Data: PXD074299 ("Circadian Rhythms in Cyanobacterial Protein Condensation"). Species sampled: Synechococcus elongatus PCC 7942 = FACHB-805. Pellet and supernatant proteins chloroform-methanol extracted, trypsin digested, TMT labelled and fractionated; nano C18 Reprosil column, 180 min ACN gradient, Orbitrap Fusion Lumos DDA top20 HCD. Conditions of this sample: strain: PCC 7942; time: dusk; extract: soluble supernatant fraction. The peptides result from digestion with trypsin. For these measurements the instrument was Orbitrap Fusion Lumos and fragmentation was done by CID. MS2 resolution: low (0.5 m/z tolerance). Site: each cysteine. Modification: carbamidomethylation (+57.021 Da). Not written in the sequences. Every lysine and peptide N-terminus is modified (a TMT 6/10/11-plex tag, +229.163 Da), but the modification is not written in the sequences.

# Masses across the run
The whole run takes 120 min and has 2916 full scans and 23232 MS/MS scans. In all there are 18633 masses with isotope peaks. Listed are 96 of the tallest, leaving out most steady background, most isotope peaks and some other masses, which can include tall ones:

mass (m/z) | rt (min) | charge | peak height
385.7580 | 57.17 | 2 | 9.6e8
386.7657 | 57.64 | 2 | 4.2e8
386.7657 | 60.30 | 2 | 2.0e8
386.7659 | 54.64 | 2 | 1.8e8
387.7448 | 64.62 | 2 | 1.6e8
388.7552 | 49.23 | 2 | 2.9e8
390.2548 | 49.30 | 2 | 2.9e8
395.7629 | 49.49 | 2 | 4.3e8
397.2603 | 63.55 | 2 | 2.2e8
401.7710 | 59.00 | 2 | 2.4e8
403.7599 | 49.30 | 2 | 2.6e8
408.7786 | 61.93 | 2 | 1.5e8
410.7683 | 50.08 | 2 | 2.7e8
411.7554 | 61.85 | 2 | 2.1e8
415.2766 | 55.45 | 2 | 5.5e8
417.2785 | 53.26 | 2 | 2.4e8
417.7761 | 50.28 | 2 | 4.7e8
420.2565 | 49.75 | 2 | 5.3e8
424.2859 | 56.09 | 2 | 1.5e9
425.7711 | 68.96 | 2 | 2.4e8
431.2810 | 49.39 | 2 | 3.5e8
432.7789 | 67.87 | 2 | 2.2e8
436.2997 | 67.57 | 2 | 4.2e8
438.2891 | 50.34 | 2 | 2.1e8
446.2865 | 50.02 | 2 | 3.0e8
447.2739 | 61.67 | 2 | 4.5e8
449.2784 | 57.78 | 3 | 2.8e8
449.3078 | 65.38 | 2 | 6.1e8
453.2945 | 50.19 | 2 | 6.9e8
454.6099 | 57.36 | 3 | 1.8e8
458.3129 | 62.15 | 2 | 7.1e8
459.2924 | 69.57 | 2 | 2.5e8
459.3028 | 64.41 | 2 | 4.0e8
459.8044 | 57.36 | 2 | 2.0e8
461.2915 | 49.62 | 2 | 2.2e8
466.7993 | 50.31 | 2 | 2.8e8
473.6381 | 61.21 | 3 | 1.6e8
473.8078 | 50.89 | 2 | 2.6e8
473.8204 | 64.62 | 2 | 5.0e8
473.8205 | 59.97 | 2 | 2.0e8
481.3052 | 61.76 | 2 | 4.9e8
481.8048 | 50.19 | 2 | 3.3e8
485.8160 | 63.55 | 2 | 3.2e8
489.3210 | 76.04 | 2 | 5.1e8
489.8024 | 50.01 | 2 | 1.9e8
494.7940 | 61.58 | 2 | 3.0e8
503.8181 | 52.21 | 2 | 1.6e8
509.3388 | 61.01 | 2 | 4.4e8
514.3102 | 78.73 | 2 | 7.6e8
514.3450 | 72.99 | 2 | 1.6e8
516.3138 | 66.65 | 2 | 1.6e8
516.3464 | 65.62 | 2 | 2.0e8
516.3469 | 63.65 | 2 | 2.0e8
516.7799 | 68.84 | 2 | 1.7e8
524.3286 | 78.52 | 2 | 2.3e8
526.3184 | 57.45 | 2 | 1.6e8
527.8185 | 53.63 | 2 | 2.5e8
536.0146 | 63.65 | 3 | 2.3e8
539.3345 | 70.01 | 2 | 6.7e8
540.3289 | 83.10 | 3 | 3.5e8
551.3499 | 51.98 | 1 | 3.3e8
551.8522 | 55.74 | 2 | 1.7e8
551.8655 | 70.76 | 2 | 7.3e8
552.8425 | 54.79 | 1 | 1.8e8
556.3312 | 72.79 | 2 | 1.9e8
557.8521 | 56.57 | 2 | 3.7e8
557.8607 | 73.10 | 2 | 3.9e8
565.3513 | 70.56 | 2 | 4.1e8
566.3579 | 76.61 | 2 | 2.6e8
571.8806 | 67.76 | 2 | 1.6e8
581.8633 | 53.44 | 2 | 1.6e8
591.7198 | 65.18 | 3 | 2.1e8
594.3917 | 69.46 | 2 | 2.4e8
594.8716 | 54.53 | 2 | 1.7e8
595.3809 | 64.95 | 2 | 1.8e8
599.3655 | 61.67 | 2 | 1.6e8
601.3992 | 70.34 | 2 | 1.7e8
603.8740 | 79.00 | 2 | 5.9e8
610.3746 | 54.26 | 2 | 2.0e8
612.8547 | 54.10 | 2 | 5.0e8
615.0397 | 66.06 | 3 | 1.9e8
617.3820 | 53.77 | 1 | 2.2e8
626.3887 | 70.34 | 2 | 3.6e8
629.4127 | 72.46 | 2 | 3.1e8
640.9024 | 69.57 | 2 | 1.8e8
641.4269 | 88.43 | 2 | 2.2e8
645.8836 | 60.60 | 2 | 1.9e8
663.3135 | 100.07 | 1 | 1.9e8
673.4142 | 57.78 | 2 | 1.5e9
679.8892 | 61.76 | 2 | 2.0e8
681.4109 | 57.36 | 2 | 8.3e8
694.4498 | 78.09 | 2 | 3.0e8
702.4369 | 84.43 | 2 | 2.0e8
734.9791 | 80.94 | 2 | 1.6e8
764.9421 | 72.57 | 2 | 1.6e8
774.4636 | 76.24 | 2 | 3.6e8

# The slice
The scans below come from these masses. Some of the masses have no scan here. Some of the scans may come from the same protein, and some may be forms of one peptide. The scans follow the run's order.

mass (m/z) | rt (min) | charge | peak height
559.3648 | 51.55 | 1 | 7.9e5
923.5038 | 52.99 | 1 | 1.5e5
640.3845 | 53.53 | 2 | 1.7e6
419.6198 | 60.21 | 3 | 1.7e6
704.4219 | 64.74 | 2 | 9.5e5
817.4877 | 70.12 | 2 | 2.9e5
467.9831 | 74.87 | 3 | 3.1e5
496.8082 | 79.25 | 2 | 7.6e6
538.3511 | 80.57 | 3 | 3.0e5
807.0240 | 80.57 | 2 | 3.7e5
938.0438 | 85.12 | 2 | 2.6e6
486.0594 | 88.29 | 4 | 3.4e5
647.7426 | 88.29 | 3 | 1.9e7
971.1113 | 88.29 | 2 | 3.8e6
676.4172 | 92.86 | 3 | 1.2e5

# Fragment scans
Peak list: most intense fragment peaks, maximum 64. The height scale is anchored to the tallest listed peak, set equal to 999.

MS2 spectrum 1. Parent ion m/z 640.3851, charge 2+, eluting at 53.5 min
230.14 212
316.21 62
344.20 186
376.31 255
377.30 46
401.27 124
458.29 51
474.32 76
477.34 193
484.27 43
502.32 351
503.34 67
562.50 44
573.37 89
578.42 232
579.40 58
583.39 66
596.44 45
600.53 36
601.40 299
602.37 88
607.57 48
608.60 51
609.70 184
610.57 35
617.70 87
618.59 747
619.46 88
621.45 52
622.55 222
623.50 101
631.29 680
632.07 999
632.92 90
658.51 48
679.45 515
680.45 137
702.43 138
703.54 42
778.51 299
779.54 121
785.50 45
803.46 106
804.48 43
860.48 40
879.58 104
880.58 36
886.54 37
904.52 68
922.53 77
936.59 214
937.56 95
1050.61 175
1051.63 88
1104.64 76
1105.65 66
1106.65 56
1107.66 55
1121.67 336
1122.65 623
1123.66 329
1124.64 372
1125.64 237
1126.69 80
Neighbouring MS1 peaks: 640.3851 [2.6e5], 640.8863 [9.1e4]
Identified fragments:
* 376.31 = y1 +K
* 477.34 = y2 +T
* 578.42 = y3 +T
* 679.45 = y4 +T
* 778.51 = y5 +V
* 879.58 = y6 +T
* 936.59 = y7 +G
* 344.20 = b1 +N
* 401.27 = b2 +G
* 502.32 = b3 +T
* 601.40 = b4 +V
* 702.43 = b5 +T
* 803.46 = b6 +T
* 904.52 = b7 +T
* 484.27 = b3-H2O
* 583.39 = b4-H2O
* 785.50 = b6-H2O
* 886.54 = b7-H2O
* 316.21 = a1
* 474.32 = a3
* 573.37 = a4
* 631.29 = prec-H2O^2
* 377.30 = y1+i
* 503.34 = b3+i
* 579.40 = y3+i
* 602.37 = b4+i
* 680.45 = y4+i
* 703.54 = b5+i
* 779.54 = y5+i
* 804.48 = b6+i
* 880.58 = y6+i
* 937.56 = y7+i
ID: NGTVTTTK [very strong]

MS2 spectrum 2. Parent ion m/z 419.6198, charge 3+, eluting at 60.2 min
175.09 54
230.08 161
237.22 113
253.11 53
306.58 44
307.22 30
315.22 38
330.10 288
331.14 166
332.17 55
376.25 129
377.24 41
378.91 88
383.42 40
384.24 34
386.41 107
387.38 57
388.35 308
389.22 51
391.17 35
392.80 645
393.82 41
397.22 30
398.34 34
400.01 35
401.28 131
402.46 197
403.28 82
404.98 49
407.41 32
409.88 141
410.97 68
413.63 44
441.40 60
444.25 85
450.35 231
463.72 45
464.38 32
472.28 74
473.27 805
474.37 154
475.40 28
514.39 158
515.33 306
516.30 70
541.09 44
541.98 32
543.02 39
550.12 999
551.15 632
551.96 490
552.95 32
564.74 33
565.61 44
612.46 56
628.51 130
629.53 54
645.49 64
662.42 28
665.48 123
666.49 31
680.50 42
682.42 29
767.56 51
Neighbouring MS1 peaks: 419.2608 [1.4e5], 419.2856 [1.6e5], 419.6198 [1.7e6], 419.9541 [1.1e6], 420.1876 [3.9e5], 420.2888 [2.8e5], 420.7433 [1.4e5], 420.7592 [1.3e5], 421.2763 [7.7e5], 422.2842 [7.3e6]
Identified fragments:
* 376.25 = y1 +K
* 473.27 = y2 +P
* 237.22 = y2^2
* 407.41 = y5^2 +AIR
* 444.25 = b2 +TL
* 515.33 = b3 +A
* 628.51 = b4 +I
* 392.80 = b5^2 +R
* 441.40 = b6^2 +P
* 377.24 = y1+i
* 474.37 = y2+i
* 516.30 = b3+i
ID: TLAIRPK [very strong]

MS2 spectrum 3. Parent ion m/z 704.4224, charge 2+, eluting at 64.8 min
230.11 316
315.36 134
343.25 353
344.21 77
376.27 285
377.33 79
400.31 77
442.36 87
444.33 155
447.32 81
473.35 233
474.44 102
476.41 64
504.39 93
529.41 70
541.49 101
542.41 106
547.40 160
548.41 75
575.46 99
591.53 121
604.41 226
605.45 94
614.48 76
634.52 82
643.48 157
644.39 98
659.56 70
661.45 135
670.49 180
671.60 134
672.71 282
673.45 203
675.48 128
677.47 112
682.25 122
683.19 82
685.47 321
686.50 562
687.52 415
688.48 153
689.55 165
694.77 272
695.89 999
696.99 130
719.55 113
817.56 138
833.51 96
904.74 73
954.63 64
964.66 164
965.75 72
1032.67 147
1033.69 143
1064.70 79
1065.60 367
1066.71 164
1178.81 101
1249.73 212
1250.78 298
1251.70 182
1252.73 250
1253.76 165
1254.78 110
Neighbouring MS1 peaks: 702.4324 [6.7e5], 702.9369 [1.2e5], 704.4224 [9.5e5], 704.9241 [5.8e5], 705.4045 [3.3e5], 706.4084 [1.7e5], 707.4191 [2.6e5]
Identified fragments:
* 376.27 = y1 +K
* 504.39 = y2 +Q
* 575.46 = y3 +A
* 689.55 = y4 +N
* 817.56 = y5 +Q
* 964.66 = y6 +F
* 1065.60 = y7 +T
* 343.25 = b1 +I
* 444.33 = b2 +T
* 591.53 = b3 +F
* 719.55 = b4 +Q
* 833.51 = b5 +N
* 1032.67 = b7 +AQ
* 315.36 = a1
* 695.89 = prec-H2O^2
* 377.33 = y1+i
* 965.75 = y6+i
* 1066.71 = y7+i
ID: ITFQNAQK [very strong]

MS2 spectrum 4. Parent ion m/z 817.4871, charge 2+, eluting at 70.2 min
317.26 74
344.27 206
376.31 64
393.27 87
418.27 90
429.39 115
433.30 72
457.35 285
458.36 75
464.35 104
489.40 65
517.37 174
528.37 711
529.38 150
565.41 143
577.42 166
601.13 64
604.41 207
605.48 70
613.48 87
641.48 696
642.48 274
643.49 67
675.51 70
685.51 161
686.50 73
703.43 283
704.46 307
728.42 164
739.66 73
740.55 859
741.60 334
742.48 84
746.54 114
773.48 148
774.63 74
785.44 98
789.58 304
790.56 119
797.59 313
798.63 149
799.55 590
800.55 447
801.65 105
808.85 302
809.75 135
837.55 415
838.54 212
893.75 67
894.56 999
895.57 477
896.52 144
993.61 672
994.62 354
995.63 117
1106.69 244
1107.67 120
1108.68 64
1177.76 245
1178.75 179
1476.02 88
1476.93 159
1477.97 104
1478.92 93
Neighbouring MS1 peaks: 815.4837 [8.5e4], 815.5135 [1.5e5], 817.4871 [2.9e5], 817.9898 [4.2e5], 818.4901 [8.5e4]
Identified fragments:
* 376.31 = y1 +K
* 433.30 = y2 +G
* 577.42 = y4 +GS
* 837.55 = y6 +PY
* 894.56 = y7 +G
* 993.61 = y8 +V
* 1106.69 = y9 +I
* 1177.76 = y10 +A
* 344.27 = b1 +N
* 457.35 = b2 +I
* 528.37 = b3 +A
* 641.48 = b4 +I
* 797.59 = b6 +VG
* 429.39 = a2
* 613.48 = a4
* 740.55 = b5 or y5
* 808.85 = prec-H2O^2
* 458.36 = b2+i
* 529.38 = b3+i
* 642.48 = b4+i
* 798.63 = b6+i
* 838.54 = y6+i
* 895.57 = y7+i
* 994.62 = y8+i
* 1107.67 = y9+i
* 1178.75 = y10+i
ID: NIAIVGPYGSGK [very strong]

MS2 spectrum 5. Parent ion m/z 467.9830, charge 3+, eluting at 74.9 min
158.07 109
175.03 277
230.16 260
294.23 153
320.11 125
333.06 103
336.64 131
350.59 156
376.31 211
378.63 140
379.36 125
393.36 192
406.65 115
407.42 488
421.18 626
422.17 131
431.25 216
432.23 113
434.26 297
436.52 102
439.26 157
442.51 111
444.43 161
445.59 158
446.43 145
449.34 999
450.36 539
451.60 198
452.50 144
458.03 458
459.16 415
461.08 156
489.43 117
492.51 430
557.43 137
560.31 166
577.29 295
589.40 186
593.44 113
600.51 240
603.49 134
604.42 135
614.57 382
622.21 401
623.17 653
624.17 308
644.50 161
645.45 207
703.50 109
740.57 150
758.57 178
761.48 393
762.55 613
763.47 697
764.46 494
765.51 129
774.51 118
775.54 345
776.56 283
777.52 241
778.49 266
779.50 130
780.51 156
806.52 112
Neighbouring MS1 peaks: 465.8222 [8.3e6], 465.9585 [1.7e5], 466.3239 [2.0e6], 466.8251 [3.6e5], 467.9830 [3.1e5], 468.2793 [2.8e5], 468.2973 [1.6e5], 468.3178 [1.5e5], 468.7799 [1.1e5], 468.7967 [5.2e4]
Identified fragments:
* 175.03 = y1 +R
* 589.40 = y5
* 294.23 = b1^2 +K
* 407.42 = b3^2 +LI
* 492.51 = b5^2 +LG
* 614.57 = b7^2 +PF
* 158.07 = y1-NH3
ID: KLILGPFR [strong]

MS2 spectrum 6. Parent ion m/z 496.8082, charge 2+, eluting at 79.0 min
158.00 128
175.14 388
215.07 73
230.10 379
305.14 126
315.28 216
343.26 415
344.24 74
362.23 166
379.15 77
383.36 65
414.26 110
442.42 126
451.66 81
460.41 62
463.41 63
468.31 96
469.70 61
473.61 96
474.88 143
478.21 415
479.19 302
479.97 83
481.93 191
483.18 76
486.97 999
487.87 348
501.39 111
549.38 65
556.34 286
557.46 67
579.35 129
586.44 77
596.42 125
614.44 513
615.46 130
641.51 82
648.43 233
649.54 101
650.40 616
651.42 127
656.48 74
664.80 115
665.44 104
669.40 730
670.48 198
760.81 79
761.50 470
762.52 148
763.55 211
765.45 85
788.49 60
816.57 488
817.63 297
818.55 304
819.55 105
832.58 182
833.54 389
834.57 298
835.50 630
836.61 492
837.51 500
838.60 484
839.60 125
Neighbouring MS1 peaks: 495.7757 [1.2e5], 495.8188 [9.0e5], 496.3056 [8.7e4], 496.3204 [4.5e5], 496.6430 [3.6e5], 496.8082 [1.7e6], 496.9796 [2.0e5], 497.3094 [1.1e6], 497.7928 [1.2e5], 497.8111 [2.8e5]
Identified fragments:
* 175.14 = y1 +R
* 379.15 = y3 +FG
* 579.35 = y5 +SL
* 650.40 = y6 +A
* 343.26 = b1 +L
* 414.26 = b2 +A
* 501.39 = b3 +S
* 614.44 = b4 +L
* 761.50 = b5 +F
* 818.55 = b6 +G
* 215.07 = y2-NH3
* 362.23 = y3-NH3
* 596.42 = b4-H2O
* 315.28 = a1
* 586.44 = a4
* 615.46 = b4+i
* 651.42 = y6+i
* 762.52 = b5+i
* 819.55 = b6+i
ID: LASLFGR [very strong]

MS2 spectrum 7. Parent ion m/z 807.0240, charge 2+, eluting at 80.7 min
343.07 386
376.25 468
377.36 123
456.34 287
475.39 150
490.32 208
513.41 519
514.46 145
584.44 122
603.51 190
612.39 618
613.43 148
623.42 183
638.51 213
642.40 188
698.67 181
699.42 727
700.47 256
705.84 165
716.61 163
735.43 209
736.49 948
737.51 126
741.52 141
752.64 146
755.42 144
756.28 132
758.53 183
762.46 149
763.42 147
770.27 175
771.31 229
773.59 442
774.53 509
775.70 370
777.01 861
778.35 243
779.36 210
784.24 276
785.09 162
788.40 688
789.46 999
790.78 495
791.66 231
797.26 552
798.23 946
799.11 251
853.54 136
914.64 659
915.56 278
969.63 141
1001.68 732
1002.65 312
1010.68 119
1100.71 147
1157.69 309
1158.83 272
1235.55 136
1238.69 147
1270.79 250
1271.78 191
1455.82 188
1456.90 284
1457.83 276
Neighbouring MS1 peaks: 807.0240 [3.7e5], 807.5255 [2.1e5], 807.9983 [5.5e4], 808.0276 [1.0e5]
Identified fragments:
* 376.25 = y1 +K
* 490.32 = y2 +N
* 603.51 = y3 +I
* 716.61 = y4 +L
* 914.64 = y6 +PT
* 1001.68 = y7 +S
* 1100.71 = y8 +V
* 1157.69 = y9 +G
* 1270.79 = y10 +L
* 456.34 = b2 +LL
* 513.41 = b3 +G
* 612.39 = b4 +V
* 699.42 = b5 +S
* 1010.68 = b8 +PTL
* 584.44 = a4
* 798.23 = prec-H2O^2
* 377.36 = y1+i
* 514.46 = b3+i
* 613.43 = b4+i
* 700.47 = b5+i
* 915.56 = y6+i
* 1002.65 = y7+i
* 1158.83 = y9+i
* 1271.78 = y10+i
ID: LLGVSPTLINK [very strong]

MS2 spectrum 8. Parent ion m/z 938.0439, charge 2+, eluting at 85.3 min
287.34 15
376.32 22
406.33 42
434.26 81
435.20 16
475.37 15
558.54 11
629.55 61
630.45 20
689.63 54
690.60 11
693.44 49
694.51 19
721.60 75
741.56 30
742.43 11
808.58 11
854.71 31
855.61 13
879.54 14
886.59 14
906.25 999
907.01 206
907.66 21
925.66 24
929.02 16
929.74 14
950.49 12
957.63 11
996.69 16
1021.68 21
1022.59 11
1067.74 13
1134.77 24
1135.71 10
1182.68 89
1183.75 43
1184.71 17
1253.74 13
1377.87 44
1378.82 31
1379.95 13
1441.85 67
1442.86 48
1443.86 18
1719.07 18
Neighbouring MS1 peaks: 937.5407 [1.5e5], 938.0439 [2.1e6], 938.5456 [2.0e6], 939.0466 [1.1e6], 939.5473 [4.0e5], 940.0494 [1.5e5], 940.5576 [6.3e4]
Identified fragments:
* 376.32 = y1 +K
* 475.37 = y2 +V
* 693.44 = y4 +AM[+15.9949]
* 808.58 = y5 +D
* 879.54 = y6 +A
* 1021.68 = y8 +AA
* 1134.77 = y9 +L
* 1441.85 = y12 +PPI
* 721.60 = y12^2
* 434.26 = b2 +GF
* 741.56 = b5 +PPI
* 854.71 = b6 +L
* 925.66 = b7 +A
* 996.69 = b8 +A
* 1067.74 = b9 +A
* 1182.68 = b10 +D
* 1253.74 = b11 +A
* 907.66 = b7-H2O
* 406.33 = a2
* 435.20 = b2+i
* 694.51 = y4+i
* 742.43 = b5+i
* 855.61 = b6+i
* 1022.59 = y8+i
* 1135.71 = y9+i
* 1183.75 = b10+i
* 1442.86 = y12+i
ID: GFPPILAAADAM[+15.9949]VK [weak] or GFPPIIAAADAM[+15.9949]VK [weak]
Leucine and isoleucine cannot be told apart here.

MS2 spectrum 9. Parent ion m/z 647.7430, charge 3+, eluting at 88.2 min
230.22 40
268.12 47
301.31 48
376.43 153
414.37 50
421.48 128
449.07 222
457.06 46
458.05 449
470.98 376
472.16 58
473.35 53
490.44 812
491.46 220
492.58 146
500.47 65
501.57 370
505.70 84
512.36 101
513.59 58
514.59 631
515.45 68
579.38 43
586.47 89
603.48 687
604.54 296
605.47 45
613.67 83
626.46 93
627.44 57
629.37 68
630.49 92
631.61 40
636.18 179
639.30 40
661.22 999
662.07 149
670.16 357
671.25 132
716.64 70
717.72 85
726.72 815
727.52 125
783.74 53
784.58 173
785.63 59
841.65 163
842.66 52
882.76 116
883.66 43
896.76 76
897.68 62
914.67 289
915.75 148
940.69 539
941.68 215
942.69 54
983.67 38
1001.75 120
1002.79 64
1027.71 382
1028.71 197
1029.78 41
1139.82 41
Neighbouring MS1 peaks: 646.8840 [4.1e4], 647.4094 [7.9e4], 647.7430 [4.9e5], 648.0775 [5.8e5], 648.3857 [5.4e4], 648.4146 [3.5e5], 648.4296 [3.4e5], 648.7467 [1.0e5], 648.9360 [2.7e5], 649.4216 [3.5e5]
Compared with scan 7, the neutral mass is about 328.17 Da heavier. Recurring here: that scan's y1, y2, y3, y4, y6 and y7. Shifted by that mass: scan 7's b2 to 784.58 (b5 here), b3 to 841.65 (b6 here), b4 to 940.69 (b7 here), b5 to 1027.71 (b8 here).
Identified fragments:
* 376.43 = y1 +K
* 490.44 = y2 +N
* 603.48 = y3 +I
* 716.64 = y4 +L
* 914.67 = y6 +PT
* 458.05 = y6^2
* 1001.75 = y7 +S
* 501.57 = y7^2
* 579.38 = y9^2 +GV
* 636.18 = y10^2 +L
* 784.58 = b5
* 841.65 = b6 +G
* 421.48 = b6^2
* 940.69 = b7 +V
* 470.98 = b7^2
* 1027.71 = b8 +S
* 514.59 = b8^2
* 613.67 = b10^2 +PT
* 670.16 = b11^2 +L
* 726.72 = b12^2 +I
* 783.74 = b13^2 +N
* 586.47 = y3-NH3
* 983.67 = y7-H2O
* 1139.82 = y9-H2O
* 661.22 = b11-H2O^2
* 717.72 = b12-H2O^2
* 491.46 = y2+i
* 604.54 = y3+i
* 785.63 = b5+i
* 842.66 = b6+i
* 915.75 = y6+i
* 941.68 = b7+i
* 1002.79 = y7+i
* 1028.71 = b8+i
ID: LSQLLGVSPTLINK [very strong]

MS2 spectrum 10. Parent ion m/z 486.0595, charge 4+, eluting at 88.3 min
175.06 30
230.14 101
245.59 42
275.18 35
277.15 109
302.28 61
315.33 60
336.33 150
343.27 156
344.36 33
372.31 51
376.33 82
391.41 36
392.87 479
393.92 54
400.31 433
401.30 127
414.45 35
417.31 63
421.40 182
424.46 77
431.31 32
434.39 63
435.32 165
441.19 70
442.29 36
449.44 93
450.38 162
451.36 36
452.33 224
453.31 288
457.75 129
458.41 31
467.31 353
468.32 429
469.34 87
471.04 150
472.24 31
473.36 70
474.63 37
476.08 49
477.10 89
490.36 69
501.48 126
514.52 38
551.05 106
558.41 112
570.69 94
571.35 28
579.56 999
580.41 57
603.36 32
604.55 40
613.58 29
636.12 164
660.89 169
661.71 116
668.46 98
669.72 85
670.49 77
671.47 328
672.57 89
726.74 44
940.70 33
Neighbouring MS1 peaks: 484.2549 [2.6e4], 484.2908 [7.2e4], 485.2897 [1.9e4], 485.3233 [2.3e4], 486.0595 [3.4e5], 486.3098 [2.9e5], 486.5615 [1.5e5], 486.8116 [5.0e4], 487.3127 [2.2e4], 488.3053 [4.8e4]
The same neutral mass as scan 9, at another charge and at about the same time. Recurring here: that scan's b10^2, y1, y2, y3, y6^2, y7^2, y9^2 and y10^2.
Identified fragments:
* 376.33 = y1 +K
* 490.36 = y2 +N
* 603.36 = y3 +I
* 302.28 = y3^2
* 457.75 = y6^2 +PTL
* 501.48 = y7^2 +S
* 551.05 = y8^2 +V
* 579.56 = y9^2 +G
* 636.12 = y10^2 +L
* 343.27 = b1 +L
* 558.41 = b3 +SQ
* 671.47 = b4 +L
* 392.87 = b5^2 +L
* 940.70 = b7 +GV
* 471.04 = b7^2
* 514.52 = b8^2 +S
* 613.58 = b10^2 +PT
* 473.36 = y2-NH3
* 660.89 = b11-H2O^2
* 315.33 = a1
* 672.57 = b4+i
ID: LSQLLGVSPTLINK [very strong]

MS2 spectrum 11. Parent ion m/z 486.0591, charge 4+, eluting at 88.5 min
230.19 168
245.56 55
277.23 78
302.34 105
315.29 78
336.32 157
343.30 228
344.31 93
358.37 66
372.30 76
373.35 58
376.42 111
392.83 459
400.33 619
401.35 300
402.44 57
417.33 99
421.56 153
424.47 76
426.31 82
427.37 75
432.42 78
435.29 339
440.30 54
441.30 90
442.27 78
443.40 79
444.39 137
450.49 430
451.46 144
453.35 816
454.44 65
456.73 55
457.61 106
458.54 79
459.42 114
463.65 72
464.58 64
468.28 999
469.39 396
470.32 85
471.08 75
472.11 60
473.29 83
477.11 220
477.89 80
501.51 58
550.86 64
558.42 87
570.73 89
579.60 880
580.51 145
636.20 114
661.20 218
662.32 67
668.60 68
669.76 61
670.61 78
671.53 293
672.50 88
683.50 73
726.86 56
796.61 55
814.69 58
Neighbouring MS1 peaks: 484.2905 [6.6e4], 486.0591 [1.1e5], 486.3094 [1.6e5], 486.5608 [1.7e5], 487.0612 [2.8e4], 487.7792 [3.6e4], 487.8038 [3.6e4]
Same neutral mass as scan 9, in a different charge state and at about the same time. The peaks in common include that scan's y1, y7^2, y9^2 and y10^2.
Identified fragments:
* 376.42 = y1 +K
* 302.34 = y3^2 +IN
* 501.51 = y7^2
* 579.60 = y9^2 +GV
* 636.20 = y10^2 +L
* 343.30 = b1 +L
* 558.42 = b3 +SQ
* 671.53 = b4 +L
* 358.37 = y1-H2O
* 473.29 = y2-NH3
* 661.20 = b11-H2O^2
* 315.29 = a1
* 672.50 = b4+i
ID: LSQLLGVSPTLINK [very strong]

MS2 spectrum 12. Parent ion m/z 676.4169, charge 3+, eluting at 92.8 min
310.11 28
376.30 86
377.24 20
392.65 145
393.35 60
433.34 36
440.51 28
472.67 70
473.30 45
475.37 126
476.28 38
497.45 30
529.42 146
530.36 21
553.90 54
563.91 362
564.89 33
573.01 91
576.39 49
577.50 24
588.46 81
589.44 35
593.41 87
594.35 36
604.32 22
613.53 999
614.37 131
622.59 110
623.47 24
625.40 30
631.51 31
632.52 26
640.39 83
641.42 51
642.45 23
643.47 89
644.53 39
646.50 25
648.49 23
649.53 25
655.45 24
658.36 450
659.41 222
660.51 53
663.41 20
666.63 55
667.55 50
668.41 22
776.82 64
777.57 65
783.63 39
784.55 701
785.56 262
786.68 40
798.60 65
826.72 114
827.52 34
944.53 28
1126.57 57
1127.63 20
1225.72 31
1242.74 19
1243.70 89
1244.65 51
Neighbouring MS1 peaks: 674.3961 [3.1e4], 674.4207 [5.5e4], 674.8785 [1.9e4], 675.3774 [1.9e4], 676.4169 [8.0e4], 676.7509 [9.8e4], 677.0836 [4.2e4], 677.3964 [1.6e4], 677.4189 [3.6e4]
Identified fragments:
* 376.30 = y1 +K
* 475.37 = y2 +V
* 588.46 = y3 +I
* 784.55 = y5 +PV
* 613.53 = y10^2
* 944.53 = b7
* 573.01 = b9^2 +LS
* 1243.70 = b10 +V
* 622.59 = b10^2
* 826.72 = b14^2
* 563.91 = b9-H2O^2
* 529.42 = b3 or b8^2
* 377.24 = y1+i
* 476.28 = y2+i
* 589.44 = y3+i
* 785.56 = y5+i
* 1244.65 = b10+i
ID: IGELCAALSVPVIVK [very strong]

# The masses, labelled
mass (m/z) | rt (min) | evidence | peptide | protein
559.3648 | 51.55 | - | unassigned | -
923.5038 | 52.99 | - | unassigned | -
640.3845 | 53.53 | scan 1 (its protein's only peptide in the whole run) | NGTVTTTK | rplQ (rests on one peptide)
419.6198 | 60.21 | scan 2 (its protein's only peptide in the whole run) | TLAIRPK | Delta-9 acyl-phospholipid desaturase (Q31K28) (rests on one peptide)
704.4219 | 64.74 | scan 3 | ITFQNAQK | ABC transport system substrate-binding protein (Q31RD6)
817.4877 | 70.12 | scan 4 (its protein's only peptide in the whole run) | NIAIVGPYGSGK | Elongation factor EF-G (Q31LF7) (rests on one peptide)
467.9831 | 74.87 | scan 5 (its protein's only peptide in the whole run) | KLILGPFR | Fatty acid hydroxylase domain-containing protein (Q31PX8) (rests on one peptide)
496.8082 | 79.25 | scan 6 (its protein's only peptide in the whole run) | LASLFGR | rhdA (rests on one peptide)
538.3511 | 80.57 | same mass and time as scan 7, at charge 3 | LLGVSPTLINK | Transcriptional regulator, XRE family (Q31S60)
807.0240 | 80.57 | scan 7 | LLGVSPTLINK | Transcriptional regulator, XRE family (Q31S60)
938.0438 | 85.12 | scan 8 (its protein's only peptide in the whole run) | GFPPILAAADAM[+15.9949]VK (I or L uncertain) | ccmK3 (or a close relative) (rests on one peptide)
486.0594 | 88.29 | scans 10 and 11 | LSQLLGVSPTLINK | Transcriptional regulator, XRE family (Q31S60)
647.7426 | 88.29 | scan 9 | LSQLLGVSPTLINK | Transcriptional regulator, XRE family (Q31S60)
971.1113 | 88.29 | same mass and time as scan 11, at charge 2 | LSQLLGVSPTLINK | Transcriptional regulator, XRE family (Q31S60)
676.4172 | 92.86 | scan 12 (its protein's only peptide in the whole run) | IGELCAALSVPVIVK | fni (rests on one peptide)

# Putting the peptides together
- Scans 7, 9, 10 and 11: 2 peptides of Transcriptional regulator, XRE family (Synpcc7942_0077, Q31S60). These scans cover residues 48-61 of its 229 residues.